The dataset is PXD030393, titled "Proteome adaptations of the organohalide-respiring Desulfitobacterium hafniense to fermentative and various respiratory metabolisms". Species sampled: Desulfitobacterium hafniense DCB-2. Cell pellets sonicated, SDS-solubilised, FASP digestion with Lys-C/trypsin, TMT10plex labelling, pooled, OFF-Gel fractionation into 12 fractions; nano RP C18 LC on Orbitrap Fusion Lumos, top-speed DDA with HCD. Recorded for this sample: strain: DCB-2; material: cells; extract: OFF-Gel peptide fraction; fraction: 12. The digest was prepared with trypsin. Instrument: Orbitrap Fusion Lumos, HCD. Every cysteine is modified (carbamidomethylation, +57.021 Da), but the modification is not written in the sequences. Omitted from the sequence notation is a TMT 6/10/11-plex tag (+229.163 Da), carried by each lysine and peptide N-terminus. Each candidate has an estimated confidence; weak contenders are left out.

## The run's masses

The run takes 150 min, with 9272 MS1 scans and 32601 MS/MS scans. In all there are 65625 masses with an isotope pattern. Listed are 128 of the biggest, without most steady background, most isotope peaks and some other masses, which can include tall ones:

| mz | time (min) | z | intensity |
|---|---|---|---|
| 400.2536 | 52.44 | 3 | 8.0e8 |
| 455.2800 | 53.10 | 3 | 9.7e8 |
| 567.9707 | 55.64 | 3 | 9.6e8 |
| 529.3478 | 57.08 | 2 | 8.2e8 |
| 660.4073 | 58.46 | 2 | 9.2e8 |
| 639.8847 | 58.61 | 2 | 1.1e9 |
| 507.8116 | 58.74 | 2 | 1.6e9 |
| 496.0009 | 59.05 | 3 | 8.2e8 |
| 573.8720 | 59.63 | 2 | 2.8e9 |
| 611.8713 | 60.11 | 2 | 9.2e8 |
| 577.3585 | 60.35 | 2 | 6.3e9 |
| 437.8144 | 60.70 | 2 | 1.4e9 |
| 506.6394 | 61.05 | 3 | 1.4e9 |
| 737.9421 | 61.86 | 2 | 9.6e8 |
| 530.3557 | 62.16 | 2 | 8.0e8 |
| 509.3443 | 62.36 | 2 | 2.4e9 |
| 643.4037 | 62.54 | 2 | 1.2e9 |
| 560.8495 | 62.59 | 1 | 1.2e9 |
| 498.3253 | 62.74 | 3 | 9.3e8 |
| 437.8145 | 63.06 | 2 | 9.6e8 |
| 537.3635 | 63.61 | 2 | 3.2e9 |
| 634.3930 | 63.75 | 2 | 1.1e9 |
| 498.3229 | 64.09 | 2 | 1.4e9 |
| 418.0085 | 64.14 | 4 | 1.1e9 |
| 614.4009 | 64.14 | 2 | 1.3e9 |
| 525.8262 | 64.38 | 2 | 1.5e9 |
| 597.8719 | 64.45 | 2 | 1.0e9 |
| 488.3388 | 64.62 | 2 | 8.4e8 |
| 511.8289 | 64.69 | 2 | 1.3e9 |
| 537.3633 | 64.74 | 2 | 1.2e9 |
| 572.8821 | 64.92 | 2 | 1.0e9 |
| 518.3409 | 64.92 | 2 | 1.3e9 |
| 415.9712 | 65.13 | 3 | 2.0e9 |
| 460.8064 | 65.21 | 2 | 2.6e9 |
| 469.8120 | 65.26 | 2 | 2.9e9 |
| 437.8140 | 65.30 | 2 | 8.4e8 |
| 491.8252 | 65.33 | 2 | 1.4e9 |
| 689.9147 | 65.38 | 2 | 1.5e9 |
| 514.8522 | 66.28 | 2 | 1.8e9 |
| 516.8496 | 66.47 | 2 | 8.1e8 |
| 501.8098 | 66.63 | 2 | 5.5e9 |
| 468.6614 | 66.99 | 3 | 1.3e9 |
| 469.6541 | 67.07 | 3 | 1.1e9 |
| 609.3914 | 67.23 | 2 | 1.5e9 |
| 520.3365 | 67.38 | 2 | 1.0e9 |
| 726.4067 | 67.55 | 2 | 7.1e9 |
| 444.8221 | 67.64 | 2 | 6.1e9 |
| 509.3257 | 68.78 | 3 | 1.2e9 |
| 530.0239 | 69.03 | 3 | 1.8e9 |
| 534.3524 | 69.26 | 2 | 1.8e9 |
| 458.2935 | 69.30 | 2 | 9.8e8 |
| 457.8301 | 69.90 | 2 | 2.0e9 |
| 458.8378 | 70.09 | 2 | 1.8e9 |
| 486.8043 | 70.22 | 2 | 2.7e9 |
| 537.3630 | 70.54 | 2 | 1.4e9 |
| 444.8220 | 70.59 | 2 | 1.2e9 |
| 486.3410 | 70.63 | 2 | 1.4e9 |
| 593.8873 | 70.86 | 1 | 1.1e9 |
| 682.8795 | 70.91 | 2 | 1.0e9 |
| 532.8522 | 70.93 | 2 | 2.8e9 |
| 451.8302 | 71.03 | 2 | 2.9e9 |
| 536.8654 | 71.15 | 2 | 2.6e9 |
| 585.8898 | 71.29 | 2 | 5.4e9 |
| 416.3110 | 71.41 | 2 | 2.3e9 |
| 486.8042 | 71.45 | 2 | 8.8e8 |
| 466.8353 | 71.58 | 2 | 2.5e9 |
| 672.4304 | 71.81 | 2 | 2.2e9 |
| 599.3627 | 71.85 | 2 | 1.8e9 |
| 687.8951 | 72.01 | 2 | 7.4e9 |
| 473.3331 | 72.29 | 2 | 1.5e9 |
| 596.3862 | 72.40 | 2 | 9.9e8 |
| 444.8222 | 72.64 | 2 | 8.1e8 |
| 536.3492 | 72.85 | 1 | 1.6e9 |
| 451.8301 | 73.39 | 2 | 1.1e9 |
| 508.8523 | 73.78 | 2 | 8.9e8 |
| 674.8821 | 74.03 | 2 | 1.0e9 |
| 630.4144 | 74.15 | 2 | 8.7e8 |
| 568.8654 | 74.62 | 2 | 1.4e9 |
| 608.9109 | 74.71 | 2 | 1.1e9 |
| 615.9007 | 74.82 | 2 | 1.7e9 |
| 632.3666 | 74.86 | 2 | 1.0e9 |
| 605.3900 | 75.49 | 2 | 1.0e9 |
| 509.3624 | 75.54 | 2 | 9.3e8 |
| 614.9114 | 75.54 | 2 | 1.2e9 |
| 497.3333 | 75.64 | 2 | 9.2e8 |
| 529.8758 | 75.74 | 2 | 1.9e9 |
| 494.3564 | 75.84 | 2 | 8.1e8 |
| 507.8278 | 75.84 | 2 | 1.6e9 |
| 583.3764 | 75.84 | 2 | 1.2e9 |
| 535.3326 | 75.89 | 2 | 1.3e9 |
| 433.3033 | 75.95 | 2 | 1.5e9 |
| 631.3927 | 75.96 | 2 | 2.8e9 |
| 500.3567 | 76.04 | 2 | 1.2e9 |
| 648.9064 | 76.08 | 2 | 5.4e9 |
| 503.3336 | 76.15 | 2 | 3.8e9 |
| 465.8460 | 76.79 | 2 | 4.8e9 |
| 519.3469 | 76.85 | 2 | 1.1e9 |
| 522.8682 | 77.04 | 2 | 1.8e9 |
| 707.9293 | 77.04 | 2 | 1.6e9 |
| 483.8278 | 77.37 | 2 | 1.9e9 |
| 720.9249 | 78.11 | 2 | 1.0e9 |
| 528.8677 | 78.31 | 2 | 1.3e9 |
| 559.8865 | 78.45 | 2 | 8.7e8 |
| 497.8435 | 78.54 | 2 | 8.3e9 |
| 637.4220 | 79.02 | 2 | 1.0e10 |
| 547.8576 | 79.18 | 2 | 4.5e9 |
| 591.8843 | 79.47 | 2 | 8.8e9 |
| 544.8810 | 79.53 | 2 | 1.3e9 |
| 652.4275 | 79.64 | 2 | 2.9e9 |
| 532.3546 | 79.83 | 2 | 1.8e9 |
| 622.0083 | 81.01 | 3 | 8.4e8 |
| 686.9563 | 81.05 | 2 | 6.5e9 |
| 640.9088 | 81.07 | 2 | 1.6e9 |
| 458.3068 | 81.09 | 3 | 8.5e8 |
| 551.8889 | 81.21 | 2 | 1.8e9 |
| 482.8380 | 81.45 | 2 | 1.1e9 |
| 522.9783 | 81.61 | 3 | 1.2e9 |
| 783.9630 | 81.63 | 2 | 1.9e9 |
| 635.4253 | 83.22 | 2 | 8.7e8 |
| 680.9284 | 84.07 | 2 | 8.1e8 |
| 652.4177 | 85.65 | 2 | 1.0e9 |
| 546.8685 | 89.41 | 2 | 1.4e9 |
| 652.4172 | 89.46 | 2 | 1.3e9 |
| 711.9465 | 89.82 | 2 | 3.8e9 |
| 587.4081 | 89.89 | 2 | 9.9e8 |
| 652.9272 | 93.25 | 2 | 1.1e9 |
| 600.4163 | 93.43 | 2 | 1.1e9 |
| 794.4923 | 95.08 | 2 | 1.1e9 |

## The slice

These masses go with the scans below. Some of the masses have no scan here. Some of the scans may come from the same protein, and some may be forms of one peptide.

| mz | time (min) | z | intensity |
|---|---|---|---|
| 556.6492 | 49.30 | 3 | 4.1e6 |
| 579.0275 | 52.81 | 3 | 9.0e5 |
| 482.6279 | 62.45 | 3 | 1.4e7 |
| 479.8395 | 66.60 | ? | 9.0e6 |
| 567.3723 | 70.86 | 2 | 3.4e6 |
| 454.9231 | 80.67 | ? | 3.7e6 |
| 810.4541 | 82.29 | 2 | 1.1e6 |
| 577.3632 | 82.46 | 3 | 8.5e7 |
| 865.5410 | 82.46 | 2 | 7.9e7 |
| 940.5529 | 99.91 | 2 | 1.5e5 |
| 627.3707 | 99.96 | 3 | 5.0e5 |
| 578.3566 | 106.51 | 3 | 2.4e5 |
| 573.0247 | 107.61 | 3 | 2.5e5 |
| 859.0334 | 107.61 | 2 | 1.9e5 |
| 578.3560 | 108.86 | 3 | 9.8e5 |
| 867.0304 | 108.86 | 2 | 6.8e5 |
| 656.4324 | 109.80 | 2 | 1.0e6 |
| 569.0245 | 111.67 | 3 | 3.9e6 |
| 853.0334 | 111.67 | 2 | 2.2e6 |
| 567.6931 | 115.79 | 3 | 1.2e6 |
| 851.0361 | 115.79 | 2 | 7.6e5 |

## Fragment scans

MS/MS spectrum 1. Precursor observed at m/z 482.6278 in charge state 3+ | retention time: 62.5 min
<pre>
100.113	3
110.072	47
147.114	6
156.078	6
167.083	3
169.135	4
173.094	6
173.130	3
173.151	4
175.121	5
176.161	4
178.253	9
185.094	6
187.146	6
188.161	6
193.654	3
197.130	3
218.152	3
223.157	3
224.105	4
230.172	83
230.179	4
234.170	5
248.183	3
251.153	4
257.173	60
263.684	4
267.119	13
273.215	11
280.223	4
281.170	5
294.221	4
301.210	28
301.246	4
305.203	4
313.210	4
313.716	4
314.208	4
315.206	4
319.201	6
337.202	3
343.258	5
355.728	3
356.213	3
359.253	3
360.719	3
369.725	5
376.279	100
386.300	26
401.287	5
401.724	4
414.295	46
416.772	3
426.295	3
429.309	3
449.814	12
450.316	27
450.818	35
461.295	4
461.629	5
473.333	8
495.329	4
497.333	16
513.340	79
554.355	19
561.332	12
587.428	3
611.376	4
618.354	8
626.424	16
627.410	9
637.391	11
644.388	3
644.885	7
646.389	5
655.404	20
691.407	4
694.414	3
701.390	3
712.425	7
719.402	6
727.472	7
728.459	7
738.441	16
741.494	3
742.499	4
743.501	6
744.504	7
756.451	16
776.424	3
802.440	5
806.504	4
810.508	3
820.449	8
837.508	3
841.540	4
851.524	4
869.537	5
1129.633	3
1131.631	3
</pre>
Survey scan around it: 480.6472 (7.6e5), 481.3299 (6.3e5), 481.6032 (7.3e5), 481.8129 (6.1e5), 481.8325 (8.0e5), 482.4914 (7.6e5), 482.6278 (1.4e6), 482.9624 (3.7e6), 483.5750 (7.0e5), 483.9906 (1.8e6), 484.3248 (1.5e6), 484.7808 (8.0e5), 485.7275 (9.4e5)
Possible sequences: {"AIM(+15.99)GTTLHK": "99%"}
Labelled peaks:
immonium H	110.072
int LH-CO	223.157
whole tag	230.172
int LH	251.153
y2++	257.173
a1	273.215
b1	301.210
y3-NH3++	305.203
y3++	313.716
y4-NH3++	355.728
y1-NH3	359.253
y1	376.279
a2	386.300
b2	414.295
prec-CH4SO+++	461.295
prec-CH4SO+++ isotope	461.629
y2-H2O	495.329
b3-CH4SO	497.333
y2	513.340
b4-CH4SO	554.355
b3	561.332
b4	618.354
y3	626.424
b5-CH4SO	655.404
a5	691.407
b5-H2O	701.390
b5	719.402
y4	727.472
b6-CH4SO	756.451
b6-H2O	802.440
y5-H2O	810.508
b6	820.449
b7-CH4SO	869.537

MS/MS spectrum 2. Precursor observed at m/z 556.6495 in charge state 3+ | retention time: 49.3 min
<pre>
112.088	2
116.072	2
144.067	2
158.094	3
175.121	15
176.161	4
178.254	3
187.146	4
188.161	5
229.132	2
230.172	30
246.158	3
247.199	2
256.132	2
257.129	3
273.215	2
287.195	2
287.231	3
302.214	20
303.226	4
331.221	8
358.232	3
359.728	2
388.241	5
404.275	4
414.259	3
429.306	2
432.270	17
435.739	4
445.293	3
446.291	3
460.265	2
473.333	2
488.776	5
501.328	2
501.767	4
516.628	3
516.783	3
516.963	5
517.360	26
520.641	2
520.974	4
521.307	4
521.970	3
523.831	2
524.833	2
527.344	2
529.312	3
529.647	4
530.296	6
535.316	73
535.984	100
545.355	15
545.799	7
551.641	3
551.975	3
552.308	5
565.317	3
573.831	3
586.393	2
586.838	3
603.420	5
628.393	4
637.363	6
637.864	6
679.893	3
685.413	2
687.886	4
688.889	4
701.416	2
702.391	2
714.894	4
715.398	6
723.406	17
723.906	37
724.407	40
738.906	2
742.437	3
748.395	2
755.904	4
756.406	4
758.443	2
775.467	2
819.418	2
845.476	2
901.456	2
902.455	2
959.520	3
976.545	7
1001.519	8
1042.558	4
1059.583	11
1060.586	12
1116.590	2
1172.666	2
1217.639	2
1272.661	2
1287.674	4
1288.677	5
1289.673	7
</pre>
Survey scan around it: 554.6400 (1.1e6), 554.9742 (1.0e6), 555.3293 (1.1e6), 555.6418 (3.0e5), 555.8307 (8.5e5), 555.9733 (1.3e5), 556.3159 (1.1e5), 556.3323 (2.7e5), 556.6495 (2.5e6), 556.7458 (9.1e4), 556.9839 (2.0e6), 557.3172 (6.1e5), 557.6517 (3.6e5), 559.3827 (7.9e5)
Possible sequences: {"TTIM(+15.99)GGSGDKAR": "99%"}
Labelled peaks:
immonium R-NH3	112.088
y1-NH3	158.094
y1	175.121
y2-NH3	229.132
whole tag	230.172
y2	246.158
y3++	302.214
a1	303.226
b1	331.221
y4++	359.728
y5++	388.241
a2	404.275
b2-H2O	414.259
b2	432.270
y7++	460.265
y8++	488.776
a3	517.360
b3-H2O	527.344
prec-CH4SO+++	535.316
b3	545.355
y3-NH3	586.393
y3	603.420
b4-CH4SO	628.393
b5-CH4SO	685.413
y4-NH3	701.416
b11-NH3++	738.906
b6-CH4SO	742.437
y5-NH3	758.443
y5	775.467
y6-NH3	845.476
y8-NH3	959.520
y8	976.545
b9-CH4SO	1001.519
y9-CH4SO	1059.583
y9-CH4SO isotope	1060.586
y10-CH4SO	1172.666

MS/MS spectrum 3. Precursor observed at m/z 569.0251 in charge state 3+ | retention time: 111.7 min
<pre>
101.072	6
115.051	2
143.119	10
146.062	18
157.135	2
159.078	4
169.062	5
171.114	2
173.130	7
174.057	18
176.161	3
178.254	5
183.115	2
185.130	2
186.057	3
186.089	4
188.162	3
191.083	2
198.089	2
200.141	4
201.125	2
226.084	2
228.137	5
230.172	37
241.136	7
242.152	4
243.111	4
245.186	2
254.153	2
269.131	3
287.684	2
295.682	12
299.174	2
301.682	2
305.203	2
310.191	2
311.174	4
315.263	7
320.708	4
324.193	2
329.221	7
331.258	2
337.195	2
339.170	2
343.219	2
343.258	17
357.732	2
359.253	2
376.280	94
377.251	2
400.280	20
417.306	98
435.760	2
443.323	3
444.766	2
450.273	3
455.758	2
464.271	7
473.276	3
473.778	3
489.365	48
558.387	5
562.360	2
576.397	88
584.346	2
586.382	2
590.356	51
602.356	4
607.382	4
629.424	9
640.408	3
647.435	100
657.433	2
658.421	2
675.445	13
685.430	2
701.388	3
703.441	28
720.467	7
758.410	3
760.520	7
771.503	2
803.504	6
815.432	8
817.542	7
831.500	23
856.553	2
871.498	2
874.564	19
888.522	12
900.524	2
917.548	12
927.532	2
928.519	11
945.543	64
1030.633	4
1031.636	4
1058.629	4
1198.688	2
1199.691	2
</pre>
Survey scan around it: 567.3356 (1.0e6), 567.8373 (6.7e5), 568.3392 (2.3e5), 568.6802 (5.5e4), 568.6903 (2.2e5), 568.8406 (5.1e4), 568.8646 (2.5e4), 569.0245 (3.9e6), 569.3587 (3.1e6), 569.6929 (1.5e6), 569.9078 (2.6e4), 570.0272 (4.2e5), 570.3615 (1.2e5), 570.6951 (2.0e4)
Possible sequences: {"LGW(+3.99)LQGGIASLK": "90%"}
Labelled peaks:
immonium Q	101.072
int GG	115.051
int GI-CO	143.119
int IA-CO	157.135
int AS	159.078
int GI	171.114
int SL-CO	173.130
int SL-H2O	183.115
int IA	185.130
int QG	186.089
int SL	201.125
int GGI	228.137
whole tag	230.172
int LQ	242.152
int QGG	243.111
y2++	245.186
int LQG	299.174
a1	315.263
b1	343.258
y1-NH3	359.253
y1	376.280
b2	400.280
y2	489.365
y3-H2O	558.387
a3	562.360
y3	576.397
b3	590.356
y4-H2O	629.424
y4	647.435
a4	675.445
b4-H2O	685.430
b4	703.441
y5	760.520
a5	803.504
y6	817.542
b5	831.500
y7-H2O	856.553
b6-NH3	871.498
y7	874.564
b6	888.522
a7	917.548
b7-H2O	927.532
b7-NH3	928.519
b7	945.543
a8	1030.633
a8 isotope	1031.636
b8	1058.629
b10-H2O	1198.688
b10-H2O isotope	1199.691

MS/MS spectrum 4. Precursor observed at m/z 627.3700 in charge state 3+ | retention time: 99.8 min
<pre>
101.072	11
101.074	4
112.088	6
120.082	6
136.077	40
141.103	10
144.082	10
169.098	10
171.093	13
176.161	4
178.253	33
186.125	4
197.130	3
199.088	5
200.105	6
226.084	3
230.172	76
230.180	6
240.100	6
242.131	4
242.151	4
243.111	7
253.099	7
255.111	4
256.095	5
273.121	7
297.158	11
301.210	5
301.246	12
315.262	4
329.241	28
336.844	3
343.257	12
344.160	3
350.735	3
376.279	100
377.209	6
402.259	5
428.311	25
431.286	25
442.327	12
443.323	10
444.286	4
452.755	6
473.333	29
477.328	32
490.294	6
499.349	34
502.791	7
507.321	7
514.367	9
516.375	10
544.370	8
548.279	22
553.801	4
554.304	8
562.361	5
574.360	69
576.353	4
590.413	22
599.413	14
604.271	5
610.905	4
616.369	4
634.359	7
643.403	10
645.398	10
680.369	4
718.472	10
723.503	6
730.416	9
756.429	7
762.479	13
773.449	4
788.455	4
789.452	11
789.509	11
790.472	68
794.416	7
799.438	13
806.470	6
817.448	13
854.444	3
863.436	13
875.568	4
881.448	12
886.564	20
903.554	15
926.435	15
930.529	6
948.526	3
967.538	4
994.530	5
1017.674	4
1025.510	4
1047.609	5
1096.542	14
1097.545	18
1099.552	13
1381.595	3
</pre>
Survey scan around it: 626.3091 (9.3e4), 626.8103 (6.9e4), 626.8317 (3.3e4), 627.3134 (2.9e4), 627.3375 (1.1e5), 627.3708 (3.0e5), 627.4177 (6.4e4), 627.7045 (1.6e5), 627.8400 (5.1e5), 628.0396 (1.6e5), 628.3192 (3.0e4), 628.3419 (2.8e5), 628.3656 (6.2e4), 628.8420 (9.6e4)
Possible sequences: {"M(+15.99)LW(+3.99)NSIPAQLTK": "90%"}
Labelled peaks:
immonium Q	101.072
whole tag	230.172
int PAQ	297.158
y4-H2O++	350.735
y1	376.279
b1	377.209
y2	477.328
b2	490.294
y3	590.413
b3-CH4SO	616.369
b3	680.369
y4	718.472
b4-CH4SO	730.416
y5	789.509
b4	794.416
b5-CH4SO	817.448
b5-H2O	863.436
b5	881.448
y6	886.564
b6-CH4SO	930.529
b6	994.530

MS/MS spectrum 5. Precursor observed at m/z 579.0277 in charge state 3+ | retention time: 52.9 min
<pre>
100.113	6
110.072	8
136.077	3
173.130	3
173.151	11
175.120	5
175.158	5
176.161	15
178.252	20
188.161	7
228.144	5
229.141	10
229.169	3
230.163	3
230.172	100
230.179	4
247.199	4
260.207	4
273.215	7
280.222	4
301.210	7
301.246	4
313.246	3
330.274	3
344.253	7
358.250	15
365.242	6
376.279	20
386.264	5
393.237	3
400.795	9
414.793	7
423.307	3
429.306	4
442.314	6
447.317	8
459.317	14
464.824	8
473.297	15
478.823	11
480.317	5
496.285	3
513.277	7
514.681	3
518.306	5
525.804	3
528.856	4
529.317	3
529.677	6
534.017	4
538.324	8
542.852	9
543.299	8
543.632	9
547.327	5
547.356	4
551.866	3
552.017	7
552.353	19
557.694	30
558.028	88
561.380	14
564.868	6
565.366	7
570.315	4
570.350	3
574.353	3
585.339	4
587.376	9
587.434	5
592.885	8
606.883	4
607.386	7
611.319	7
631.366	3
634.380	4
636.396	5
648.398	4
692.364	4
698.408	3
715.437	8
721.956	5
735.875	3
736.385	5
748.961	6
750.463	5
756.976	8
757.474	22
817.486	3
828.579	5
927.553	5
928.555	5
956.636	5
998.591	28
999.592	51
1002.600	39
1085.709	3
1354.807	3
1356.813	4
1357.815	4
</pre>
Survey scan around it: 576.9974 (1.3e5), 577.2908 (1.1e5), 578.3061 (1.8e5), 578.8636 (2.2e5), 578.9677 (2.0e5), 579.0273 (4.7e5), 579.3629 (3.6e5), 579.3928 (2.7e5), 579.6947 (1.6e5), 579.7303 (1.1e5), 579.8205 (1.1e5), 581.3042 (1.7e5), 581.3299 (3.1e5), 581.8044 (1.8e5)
Possible sequences: {"KQLQQQM(+15.99)K": "90%"}
Labelled peaks:
whole tag	230.172
b2++	358.250
y1	376.279
b3++	414.793
y2-CH4SO	459.317
b4++	478.823
b5++	542.852
prec-CH4SO+++	557.694
y3-CH4SO	587.376
b1	587.434
b6++	606.883
y4-CH4SO	715.437
b3	828.579
b4	956.636

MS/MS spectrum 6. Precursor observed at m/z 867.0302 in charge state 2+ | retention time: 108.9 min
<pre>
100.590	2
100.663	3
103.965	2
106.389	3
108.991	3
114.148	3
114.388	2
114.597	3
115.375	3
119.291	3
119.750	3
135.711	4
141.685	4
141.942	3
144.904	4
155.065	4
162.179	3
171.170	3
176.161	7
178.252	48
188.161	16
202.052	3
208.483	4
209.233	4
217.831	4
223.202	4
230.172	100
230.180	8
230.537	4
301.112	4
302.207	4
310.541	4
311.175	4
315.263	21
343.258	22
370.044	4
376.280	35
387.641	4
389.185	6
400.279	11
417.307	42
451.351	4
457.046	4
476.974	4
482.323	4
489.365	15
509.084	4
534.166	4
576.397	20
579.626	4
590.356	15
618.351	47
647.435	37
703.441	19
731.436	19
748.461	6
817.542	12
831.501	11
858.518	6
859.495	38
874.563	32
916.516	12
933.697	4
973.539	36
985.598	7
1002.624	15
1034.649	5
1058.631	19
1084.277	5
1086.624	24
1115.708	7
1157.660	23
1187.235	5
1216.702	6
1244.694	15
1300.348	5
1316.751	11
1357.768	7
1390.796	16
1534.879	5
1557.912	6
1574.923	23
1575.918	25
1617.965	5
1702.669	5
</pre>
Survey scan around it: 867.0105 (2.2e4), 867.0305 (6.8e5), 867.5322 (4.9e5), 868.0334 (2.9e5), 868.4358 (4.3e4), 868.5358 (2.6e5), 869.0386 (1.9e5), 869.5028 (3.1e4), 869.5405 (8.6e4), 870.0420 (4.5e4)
Relative to scan 3, the neutral mass is about 27.99 Da heavier. Recurring here: scan 3's b1, b2, y1, y2, y3, y4, y6 and y7. Shifted by that mass: that scan's b3 to 618.351, b4 to 731.436, b5 to 859.495, b6 to 916.516, b7 to 973.539.
Possible sequences: {"LGW(+31.99)LQGGIASLK": "90%"}
Labelled peaks:
whole tag	230.172
a1	315.263
b1	343.258
y1	376.280
int GW(+31.99)L	389.185
b2	400.279
y2	489.365
y3	576.397
a3	590.356
b3	618.351
y4	647.435
a4	703.441
b4	731.436
y6	817.542
a5	831.501
prec-NH3++	858.518
b5	859.495
y7	874.563
b6	916.516
b7	973.539
y8-NH3	985.598
y8	1002.624
a8	1058.631
b8	1086.624
y9	1115.708
b9	1157.660
a10	1216.702
b10	1244.694
y10-NH3	1316.751
b11	1357.768
y11	1390.796

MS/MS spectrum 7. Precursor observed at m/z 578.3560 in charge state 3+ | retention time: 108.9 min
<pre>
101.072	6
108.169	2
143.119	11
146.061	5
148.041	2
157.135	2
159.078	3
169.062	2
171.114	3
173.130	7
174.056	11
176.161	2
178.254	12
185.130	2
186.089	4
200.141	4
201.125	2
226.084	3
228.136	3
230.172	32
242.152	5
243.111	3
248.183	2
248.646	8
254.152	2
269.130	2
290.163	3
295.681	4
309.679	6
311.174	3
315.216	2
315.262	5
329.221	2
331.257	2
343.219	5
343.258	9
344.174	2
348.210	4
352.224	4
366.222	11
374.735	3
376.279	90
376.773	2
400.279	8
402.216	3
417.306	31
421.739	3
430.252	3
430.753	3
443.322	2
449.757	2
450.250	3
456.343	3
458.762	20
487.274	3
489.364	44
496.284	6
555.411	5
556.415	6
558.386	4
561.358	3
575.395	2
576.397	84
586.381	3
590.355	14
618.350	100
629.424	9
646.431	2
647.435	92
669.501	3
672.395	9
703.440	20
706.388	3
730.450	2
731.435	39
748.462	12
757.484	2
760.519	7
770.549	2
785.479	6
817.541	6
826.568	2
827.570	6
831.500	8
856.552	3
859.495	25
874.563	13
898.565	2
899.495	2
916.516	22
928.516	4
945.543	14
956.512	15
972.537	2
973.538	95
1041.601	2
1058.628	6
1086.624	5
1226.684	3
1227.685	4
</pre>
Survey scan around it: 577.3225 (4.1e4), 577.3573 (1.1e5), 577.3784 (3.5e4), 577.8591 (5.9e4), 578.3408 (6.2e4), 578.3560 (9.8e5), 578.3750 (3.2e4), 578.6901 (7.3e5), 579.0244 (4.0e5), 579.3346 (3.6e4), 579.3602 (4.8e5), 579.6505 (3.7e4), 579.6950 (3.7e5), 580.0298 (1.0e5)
The same neutral mass as scan 6, in a different charge state and at about the same time. Shared peaks include that scan's b7, b8, y1, y2, y3, y4, y6 and y7.
Possible sequences: {"LGW(+31.99)LQGGIASLK": "90%"}
Labelled peaks:
immonium Q	101.072
int GI-CO	143.119
int IA-CO	157.135
int AS	159.078
int GI	171.114
int SL-CO	173.130
int IA	185.130
int QG	186.089
int SL	201.125
int GGI	228.136
whole tag	230.172
int LQ	242.152
int QGG	243.111
y4-H2O++	315.216
a1	315.262
b1	343.258
y1	376.279
b2	400.279
y2	489.364
y3-H2O	558.386
y3	576.397
a3	590.355
b3	618.350
y4-H2O	629.424
y4	647.435
a4	703.440
b4	731.435
y5	760.519
y6	817.541
a5	831.500
y7-H2O	856.552
b5	859.495
y7	874.563
b6-NH3	899.495
b6	916.516
a7	945.543
b7-NH3	956.512
b7	973.538
a8	1058.628
b8	1086.624
b10-H2O	1226.684
b10-H2O isotope	1227.685

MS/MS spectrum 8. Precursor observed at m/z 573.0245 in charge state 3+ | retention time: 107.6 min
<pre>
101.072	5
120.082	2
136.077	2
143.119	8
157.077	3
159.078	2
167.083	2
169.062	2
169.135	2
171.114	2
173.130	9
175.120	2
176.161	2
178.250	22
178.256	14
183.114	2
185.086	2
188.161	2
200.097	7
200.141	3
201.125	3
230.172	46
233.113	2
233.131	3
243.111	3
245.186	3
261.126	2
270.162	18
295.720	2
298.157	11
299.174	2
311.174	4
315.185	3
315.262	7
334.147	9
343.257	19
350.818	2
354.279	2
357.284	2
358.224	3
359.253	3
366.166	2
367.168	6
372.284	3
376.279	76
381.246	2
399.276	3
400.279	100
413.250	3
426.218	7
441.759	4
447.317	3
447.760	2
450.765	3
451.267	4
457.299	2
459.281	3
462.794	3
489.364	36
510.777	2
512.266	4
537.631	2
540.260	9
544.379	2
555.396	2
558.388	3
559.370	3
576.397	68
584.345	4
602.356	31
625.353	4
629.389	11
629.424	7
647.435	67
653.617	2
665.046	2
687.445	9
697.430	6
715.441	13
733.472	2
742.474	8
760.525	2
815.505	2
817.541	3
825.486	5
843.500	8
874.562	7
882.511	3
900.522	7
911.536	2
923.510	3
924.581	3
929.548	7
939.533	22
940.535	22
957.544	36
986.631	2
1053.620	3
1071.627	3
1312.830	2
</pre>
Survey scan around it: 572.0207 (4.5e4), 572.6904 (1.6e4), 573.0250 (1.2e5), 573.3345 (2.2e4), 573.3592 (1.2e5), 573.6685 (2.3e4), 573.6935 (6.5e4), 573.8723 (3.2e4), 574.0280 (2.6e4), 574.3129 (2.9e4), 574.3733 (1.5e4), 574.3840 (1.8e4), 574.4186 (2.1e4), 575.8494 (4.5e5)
Relative to scan 3, this peptide measures about 12.00 Da heavier. Recurring here: scan 3's y1, y2, y2++, y3, y4, y5, y6 and y7. Moved by the same mass: scan 3's b3 to 602.356, b4 to 715.441, b5 to 843.500, b6 to 900.522, b7 to 957.544.
Possible sequences: {"LGW(+15.99)LQGGIASLK": "90%"}
Labelled peaks:
immonium Q	101.072
int GI-CO	143.119
int AS	159.078
int GI	171.114
int SL-CO	173.130
int SL-H2O	183.114
int SL	201.125
whole tag	230.172
int QGG	243.111
y2++	245.186
int LQG	299.174
a1	315.262
b1	343.257
y1-NH3	359.253
a2	372.284
y1	376.279
b2	400.279
y2	489.364
y3-H2O	558.388
y3-NH3	559.370
y3	576.397
b3-H2O	584.345
b3	602.356
y4-H2O	629.424
y4	647.435
a4	687.445
b4-H2O	697.430
b4	715.441
y5	760.525
a5	815.505
y6	817.541
b5-H2O	825.486
b5	843.500
y7	874.562
b6-H2O	882.511
b6	900.522
a7	929.548
b7-H2O	939.533
b7-H2O isotope	940.535
b7	957.544

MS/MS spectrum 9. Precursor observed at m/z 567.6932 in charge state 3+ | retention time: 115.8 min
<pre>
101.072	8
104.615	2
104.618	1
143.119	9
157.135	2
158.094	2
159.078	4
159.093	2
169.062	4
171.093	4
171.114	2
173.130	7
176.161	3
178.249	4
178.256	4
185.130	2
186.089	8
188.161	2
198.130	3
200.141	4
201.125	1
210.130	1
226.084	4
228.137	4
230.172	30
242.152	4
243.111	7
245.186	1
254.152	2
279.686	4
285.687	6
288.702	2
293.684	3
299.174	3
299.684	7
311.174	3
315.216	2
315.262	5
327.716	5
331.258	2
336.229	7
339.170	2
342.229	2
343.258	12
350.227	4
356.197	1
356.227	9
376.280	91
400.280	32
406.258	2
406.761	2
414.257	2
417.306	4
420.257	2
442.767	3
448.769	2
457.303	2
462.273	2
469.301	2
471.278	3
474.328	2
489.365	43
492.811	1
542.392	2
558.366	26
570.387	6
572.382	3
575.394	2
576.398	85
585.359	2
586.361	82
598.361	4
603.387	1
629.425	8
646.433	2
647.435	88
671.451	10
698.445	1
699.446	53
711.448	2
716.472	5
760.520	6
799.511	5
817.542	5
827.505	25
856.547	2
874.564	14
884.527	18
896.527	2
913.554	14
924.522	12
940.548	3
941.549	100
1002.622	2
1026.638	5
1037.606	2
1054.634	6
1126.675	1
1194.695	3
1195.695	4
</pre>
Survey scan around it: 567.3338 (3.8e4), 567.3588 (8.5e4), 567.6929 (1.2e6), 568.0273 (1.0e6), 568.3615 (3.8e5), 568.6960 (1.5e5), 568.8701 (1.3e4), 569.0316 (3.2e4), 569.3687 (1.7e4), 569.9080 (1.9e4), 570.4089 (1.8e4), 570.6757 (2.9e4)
Relative to scan 3, the neutral mass is about 4.00 Da lighter. Recurring here: that scan's y1, y2, y2++, y3, y4, y5, y6 and y7. Moved by the same mass: that scan's b3 to 586.361, b4 to 699.446, b5 to 827.505, b6 to 884.527, b7 to 941.549.
Possible sequences: {"LGWLQGGIASLK": "99%"}
Labelled peaks:
immonium Q	101.072
int GI-CO	143.119
int IA-CO	157.135
int QG-CO	158.094
int AS	159.078
immonium W	159.093
int GI	171.114
int SL-CO	173.130
int IA	185.130
int QG	186.089
int SL	201.125
int GGI	228.137
whole tag	230.172
int LQ	242.152
int QGG	243.111
y2++	245.186
y3++	288.702
int LQG	299.174
y4-H2O++	315.216
a1	315.262
b1	343.258
int LQGG	356.197
y1	376.280
b2	400.280
y2	489.365
y8-H2O++	492.811
a3	558.366
y3	576.398
b3	586.361
y4-H2O	629.425
y4	647.435
a4	671.451
b4	699.446
y5	760.520
a5	799.511
y6	817.542
b5	827.505
y7-H2O	856.547
y7	874.564
b6	884.527
a7	913.554
b7-NH3	924.522
b7	941.549
y8	1002.622
a8	1026.638
b8-NH3	1037.606
b8	1054.634
b10-H2O	1194.695
b10-H2O isotope	1195.695

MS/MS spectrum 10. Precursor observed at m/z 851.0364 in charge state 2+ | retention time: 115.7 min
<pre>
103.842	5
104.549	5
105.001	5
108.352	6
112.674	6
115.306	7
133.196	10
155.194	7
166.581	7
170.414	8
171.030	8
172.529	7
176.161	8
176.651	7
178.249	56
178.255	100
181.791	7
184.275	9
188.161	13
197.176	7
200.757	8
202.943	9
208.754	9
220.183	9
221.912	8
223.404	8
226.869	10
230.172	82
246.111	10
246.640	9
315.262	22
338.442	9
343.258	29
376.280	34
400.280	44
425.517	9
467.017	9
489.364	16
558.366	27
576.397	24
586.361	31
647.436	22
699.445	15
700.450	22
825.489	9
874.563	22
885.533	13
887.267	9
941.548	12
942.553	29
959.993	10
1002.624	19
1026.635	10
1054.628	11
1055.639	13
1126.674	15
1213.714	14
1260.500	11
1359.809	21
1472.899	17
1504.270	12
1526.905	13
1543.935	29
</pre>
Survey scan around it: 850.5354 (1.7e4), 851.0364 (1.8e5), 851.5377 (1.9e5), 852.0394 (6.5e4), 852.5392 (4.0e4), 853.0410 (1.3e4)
Same neutral mass as scan 9, in a different charge state and at about the same time. Recurring here: that scan's b7, b8, y1, y2, y3, y4, y7 and y8.
Possible sequences: {"LGWLQGGIASLK": "99%"}
Labelled peaks:
whole tag	230.172
a1	315.262
b1	343.258
y1	376.280
b2	400.280
y2	489.364
a3	558.366
y3	576.397
b3	586.361
y4	647.436
b4	699.445
y7	874.563
b7	941.548
y8	1002.624
a8	1026.635
b8	1054.628
b8 isotope	1055.639

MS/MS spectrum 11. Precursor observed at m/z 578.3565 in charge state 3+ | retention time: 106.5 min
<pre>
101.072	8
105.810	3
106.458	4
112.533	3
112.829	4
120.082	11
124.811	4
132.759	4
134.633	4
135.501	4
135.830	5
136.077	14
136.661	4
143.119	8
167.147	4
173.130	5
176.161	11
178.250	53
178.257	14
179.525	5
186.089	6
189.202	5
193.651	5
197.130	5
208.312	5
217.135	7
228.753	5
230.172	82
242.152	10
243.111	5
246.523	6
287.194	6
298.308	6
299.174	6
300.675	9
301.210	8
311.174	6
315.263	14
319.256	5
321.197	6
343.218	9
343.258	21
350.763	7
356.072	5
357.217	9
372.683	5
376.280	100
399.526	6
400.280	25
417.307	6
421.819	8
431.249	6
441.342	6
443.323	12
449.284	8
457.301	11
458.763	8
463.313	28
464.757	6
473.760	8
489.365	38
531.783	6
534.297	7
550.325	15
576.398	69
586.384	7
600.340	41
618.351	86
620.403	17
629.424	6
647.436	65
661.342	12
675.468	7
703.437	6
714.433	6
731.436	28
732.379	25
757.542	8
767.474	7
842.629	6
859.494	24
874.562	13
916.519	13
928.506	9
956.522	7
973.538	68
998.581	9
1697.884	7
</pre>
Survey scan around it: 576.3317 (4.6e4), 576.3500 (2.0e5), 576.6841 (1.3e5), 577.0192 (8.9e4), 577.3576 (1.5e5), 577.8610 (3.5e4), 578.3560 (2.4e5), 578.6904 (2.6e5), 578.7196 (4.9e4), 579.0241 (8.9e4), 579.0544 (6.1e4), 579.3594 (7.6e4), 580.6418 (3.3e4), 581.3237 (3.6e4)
Same precursor as scan 7, but 2 min earlier. The peaks in common include that scan's b5, b6, b7, y1, y2, y3, y4 and y7.
Possible sequences: {"LGW(+31.99)LQGGIASLK": "90%"}
Labelled peaks:
immonium Q	101.072
int QG	186.089
whole tag	230.172
int LQ	242.152
int QGG	243.111
int LQG	299.174
a1	315.263
b1	343.258
y1	376.280
b2	400.280
y2	489.365
y3	576.398
b3-H2O	600.340
b3	618.351
y4-H2O	629.424
y4	647.436
a4	703.437
b4	731.436
b5	859.494
y7	874.562
b6	916.519
b7-NH3	956.522
b7	973.538

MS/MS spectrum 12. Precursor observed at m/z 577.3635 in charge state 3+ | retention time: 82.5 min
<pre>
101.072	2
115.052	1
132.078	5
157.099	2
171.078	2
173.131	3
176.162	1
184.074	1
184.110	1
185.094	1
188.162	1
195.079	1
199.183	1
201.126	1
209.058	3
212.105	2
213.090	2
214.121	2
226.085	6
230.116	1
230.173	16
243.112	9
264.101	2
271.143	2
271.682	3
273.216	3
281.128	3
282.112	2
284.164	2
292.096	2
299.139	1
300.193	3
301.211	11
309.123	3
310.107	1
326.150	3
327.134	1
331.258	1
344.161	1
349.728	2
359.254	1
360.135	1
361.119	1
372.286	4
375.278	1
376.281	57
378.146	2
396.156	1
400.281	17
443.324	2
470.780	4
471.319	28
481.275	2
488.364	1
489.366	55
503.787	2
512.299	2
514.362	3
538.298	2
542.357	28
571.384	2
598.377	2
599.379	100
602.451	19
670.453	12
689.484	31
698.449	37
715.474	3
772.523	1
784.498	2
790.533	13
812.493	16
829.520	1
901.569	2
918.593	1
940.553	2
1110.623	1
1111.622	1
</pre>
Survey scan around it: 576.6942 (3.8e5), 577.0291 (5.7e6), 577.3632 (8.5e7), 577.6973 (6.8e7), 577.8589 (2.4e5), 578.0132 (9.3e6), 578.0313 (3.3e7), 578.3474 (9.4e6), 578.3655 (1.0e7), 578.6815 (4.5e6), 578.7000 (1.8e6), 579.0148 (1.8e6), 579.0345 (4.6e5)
Possible sequences: {"AVAAGVNQTSLIK": "99%"}
Labelled peaks:
immonium Q	101.072
int GV	157.099
int SL-CO	173.131
int SL	201.126
int QT-H2O	212.105
int VN	214.121
int QT	230.116
whole tag	230.173
int NQ	243.112
int GVN	271.143
a1	273.216
b1	301.211
int NQT-H2O	326.150
int NQT	344.161
y1-NH3	359.254
a2	372.286
y1	376.281
b2	400.281
a3	443.324
b3	471.319
y2	489.366
a4	514.362
b4	542.357
a5	571.384
b5	599.379
y3	602.451
a6	670.453
y4	689.484
b6	698.449
y5-H2O	772.523
a7	784.498
y5	790.533
b7	812.493
y6-NH3	901.569
y6	918.593
b8	940.553
b10-H2O	1110.623
b10-H2O isotope	1111.622

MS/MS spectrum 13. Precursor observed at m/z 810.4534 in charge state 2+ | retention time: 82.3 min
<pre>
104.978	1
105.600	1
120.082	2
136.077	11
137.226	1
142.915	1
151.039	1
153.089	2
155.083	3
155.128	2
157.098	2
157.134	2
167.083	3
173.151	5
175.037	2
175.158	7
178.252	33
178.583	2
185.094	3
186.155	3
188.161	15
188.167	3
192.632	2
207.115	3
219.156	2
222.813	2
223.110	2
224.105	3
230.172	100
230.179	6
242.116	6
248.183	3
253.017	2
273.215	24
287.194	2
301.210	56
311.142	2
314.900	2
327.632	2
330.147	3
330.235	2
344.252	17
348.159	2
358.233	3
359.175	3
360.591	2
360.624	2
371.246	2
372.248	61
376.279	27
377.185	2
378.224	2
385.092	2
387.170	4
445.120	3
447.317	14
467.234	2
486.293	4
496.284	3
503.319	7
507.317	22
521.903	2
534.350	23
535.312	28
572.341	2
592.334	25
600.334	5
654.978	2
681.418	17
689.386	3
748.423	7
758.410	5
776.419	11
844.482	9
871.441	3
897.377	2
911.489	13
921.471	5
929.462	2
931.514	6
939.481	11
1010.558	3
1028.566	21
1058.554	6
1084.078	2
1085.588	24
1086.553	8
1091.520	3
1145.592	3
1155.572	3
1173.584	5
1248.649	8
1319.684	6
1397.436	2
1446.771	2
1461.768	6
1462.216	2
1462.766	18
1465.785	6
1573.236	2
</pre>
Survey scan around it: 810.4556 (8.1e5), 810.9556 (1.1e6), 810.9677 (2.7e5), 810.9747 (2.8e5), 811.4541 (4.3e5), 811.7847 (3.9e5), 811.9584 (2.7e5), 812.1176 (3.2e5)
Possible sequences: {"AAYGPSYFSAK": "99%"}
Labelled peaks:
immonium F	120.082
immonium Y	136.077
int GP	155.083
int PS-CO	157.098
int PS-H2O	167.083
int PS	185.094
int GPS-H2O	224.105
whole tag	230.172
int GPS	242.116
a1	273.215
b1	301.210
int YF	311.142
int PSY-H2O	330.147
a2	344.252
int PSY	348.159
b2	372.248
y1	376.279
y2	447.317
a3	507.317
y3	534.350
b3	535.312
b4	592.334
y4	681.418
b5	689.386
a6	748.423
b6-H2O	758.410
b6	776.419
y5	844.482
a7	911.489
b7-H2O	921.471
y6	931.514
b7	939.481
y7-H2O	1010.558
y7	1028.566
a8	1058.554
y8	1085.588
b8	1086.553
a9	1145.592
b9-H2O	1155.572
b9	1173.584
y9	1248.649
y10	1319.684

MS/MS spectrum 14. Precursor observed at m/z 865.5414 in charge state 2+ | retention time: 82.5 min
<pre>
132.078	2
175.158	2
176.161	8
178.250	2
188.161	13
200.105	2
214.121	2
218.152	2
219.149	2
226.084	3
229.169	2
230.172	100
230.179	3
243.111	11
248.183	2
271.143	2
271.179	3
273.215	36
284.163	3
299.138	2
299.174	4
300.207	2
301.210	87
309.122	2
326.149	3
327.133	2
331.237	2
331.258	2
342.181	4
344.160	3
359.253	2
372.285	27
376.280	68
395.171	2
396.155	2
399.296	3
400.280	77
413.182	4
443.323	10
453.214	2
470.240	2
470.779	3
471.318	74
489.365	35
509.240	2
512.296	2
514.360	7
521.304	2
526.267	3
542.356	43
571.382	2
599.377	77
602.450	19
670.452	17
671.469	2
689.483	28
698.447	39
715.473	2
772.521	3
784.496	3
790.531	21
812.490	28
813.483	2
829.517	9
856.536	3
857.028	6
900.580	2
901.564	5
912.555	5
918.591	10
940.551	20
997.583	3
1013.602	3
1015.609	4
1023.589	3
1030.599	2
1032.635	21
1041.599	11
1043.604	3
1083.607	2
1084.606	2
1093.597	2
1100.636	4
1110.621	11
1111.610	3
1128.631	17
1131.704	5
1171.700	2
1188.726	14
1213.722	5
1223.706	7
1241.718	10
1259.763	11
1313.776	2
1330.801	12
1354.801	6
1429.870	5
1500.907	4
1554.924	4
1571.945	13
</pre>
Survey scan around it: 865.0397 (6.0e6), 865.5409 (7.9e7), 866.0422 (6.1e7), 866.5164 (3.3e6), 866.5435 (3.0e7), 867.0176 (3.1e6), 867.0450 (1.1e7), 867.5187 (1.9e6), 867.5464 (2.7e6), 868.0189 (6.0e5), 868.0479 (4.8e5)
The same neutral mass as scan 12, at another charge and at about the same time. Recurring here: scan 12's b7, b8, y1, y2, y3, y4, y5 and y6.
Possible sequences: {"AVAAGVNQTSLIK": "99%"}
Labelled peaks:
int AAG	200.105
int VN	214.121
whole tag	230.172
int NQ	243.111
int GVN	271.143
a1	273.215
int VAAG	299.174
b1	301.210
int NQT-H2O	326.149
int VNQ	342.181
int NQT	344.160
y1-NH3	359.253
a2	372.285
y1	376.280
b2	400.280
a3	443.323
b3	471.318
y2	489.365
a4	514.360
b4	542.356
a5	571.382
b5	599.377
y3	602.450
a6	670.452
y4-H2O	671.469
y4	689.483
b6	698.447
y5-H2O	772.521
a7	784.496
y5	790.531
b7	812.490
prec-H2O++	856.536
prec-NH3++	857.028
y6-H2O	900.580
y6-NH3	901.564
a8	912.555
y6	918.591
b8	940.551
a9	1013.602
y7-NH3	1015.609
b9-H2O	1023.589
y7	1032.635
b9	1041.599
a10	1100.636
b10-H2O	1110.621
b10-NH3	1111.610
b10	1128.631
y8	1131.704
y9-NH3	1171.700
y9	1188.726
a11	1213.722
b11-H2O	1223.706
b11	1241.718
y10	1259.763
y11-NH3	1313.776
y11	1330.801
b12	1354.801
y12	1429.870

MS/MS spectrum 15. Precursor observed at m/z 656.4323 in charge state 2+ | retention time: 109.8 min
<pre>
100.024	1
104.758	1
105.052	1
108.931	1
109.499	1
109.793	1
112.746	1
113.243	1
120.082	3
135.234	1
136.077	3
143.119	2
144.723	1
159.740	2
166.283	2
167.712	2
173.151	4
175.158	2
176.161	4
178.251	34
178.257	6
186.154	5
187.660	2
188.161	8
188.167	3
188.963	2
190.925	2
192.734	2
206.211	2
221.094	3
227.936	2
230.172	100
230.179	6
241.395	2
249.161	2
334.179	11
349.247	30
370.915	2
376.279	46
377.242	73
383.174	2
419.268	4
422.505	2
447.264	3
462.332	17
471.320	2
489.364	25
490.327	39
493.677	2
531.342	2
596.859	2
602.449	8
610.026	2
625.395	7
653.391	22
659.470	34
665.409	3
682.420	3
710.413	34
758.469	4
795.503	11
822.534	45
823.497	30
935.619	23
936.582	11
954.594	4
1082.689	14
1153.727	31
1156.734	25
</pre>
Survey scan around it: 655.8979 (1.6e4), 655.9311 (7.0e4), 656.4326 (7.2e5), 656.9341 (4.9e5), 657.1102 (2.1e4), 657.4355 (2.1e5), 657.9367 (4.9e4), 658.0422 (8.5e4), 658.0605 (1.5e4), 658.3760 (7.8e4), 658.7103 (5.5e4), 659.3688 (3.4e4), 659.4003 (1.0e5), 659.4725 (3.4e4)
Possible sequences: {"FIYGLIK": "99%"}
Labelled peaks:
immonium F	120.082
immonium Y	136.077
int YG	221.094
whole tag	230.172
int IYG	334.179
a1	349.247
y1	376.279
b1	377.242
int IYGL	447.264
a2	462.332
y2	489.364
b2	490.327
y3	602.449
a3	625.395
b3	653.391
y4	659.470
a4	682.420
b4	710.413
a5	795.503
y5	822.534
b5	823.497
y6	935.619
b6	936.582

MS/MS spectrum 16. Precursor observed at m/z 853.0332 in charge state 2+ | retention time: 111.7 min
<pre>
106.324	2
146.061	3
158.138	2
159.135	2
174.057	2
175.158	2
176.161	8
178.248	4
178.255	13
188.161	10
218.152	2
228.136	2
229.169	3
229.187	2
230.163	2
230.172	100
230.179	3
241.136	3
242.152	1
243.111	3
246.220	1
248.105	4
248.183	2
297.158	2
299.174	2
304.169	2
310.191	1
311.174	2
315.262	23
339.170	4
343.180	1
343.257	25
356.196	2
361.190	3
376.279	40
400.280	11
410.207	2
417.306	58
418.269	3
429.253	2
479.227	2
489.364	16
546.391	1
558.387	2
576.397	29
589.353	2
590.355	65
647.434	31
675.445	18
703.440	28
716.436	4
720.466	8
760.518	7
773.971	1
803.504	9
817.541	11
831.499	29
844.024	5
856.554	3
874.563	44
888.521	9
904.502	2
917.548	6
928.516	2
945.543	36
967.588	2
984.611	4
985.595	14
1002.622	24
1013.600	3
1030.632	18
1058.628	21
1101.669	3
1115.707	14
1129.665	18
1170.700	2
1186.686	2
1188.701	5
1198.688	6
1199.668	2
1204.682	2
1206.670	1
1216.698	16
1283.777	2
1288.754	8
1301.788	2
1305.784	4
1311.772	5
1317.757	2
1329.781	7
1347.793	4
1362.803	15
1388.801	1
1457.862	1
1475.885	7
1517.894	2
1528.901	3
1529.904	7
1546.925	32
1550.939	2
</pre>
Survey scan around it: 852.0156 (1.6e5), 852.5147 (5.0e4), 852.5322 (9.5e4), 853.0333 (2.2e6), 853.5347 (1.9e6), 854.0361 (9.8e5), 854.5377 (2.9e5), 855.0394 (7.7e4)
The same neutral mass as scan 3, in a different charge state and at about the same time. The peaks in common include scan 3's b8, y1, y2, y3, y4, y5, y6 and y7.
Possible sequences: {"LGW(+3.99)LQGGIASLK": "90%"}
Labelled peaks:
int GGI	228.136
whole tag	230.172
int LQ	242.152
int QGG	243.111
int GW(+3.99)	248.105
int LQG	299.174
int W(+3.99)L	304.169
a1	315.262
b1	343.257
int LQGG	356.196
int GW(+3.99)L	361.190
y1	376.279
b2	400.280
y2	489.364
y3-H2O	558.387
y3	576.397
b3	590.355
y4	647.434
a4	675.445
b4	703.440
y5	760.518
a5	803.504
y6	817.541
b5	831.499
prec-H2O++	844.024
y7-H2O	856.554
y7	874.563
b6	888.521
a7	917.548
b7-NH3	928.516
b7	945.543
y8-H2O	984.611
y8-NH3	985.595
y8	1002.622
a8	1030.632
b8	1058.628
a9	1101.669
y9	1115.707
b9	1129.665
a10	1188.701
b10-H2O	1198.688
b10-NH3	1199.668
b10	1216.698
y10-NH3	1288.754
a11	1301.788
y10	1305.784
b11-H2O	1311.772
b11	1329.781
y11	1362.803

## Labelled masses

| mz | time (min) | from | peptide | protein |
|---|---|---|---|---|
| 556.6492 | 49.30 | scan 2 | TTIM(+15.99)GGSGDKAR | 60 kDa chaperonin (B8FW18) |
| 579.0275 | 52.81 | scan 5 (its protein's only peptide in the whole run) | KQLQQQM(+15.99)K | Transcriptional regulator, MerR family (B8G0M5) (rests on one peptide) |
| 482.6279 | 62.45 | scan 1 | AIM(+15.99)GTTLHK | Probable membrane transporter protein (B8G1D0) |
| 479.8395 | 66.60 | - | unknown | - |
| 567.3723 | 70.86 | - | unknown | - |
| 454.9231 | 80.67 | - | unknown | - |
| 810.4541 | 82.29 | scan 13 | AAYGPSYFSAK | Probable membrane transporter protein (B8G1D0) |
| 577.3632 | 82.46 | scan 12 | AVAAGVNQTSLIK | 60 kDa chaperonin (B8FW18) |
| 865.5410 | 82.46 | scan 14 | AVAAGVNQTSLIK | 60 kDa chaperonin (B8FW18) |
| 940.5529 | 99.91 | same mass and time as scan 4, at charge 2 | M(+15.99)LW(+3.99)NSIPAQLTK | ATPase (B8FR21) |
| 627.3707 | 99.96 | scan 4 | M(+15.99)LW(+3.99)NSIPAQLTK | ATPase (B8FR21) |
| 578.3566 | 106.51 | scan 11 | LGW(+31.99)LQGGIASLK | 60 kDa chaperonin (B8FW18) |
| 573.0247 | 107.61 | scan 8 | LGW(+15.99)LQGGIASLK | 60 kDa chaperonin (B8FW18) |
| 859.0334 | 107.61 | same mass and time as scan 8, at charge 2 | LGW(+15.99)LQGGIASLK | 60 kDa chaperonin (B8FW18) |
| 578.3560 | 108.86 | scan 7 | LGW(+31.99)LQGGIASLK | 60 kDa chaperonin (B8FW18) |
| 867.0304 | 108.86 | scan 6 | LGW(+31.99)LQGGIASLK | 60 kDa chaperonin (B8FW18) |
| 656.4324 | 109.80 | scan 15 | FIYGLIK | ATPase (B8FR21) |
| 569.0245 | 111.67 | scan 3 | LGW(+3.99)LQGGIASLK | 60 kDa chaperonin (B8FW18) |
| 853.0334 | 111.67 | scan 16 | LGW(+3.99)LQGGIASLK | 60 kDa chaperonin (B8FW18) |
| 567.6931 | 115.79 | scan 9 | LGWLQGGIASLK | 60 kDa chaperonin (B8FW18) |
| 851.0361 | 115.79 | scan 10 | LGWLQGGIASLK | 60 kDa chaperonin (B8FW18) |

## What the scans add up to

- Scans 1 and 13: 2 peptides of Probable membrane transporter protein (Dhaf_3160, B8G1D0). These scans cover residues 63-73 and 126-134 of its 443 residues.
- Scans 2, 3, 6, 7, 8, 9, 10, 11, 12, 14 and 16: 3 peptides of 60 kDa chaperonin (Dhaf_0740, B8FW18). These scans cover residues 105-117, 328-339 and 367-378 of its 523 residues.
- Scans 4 and 15: 2 peptides of ATPase (Dhaf_3692, B8FR21). These scans cover residues 237-248 and 253-259 of its 437 residues.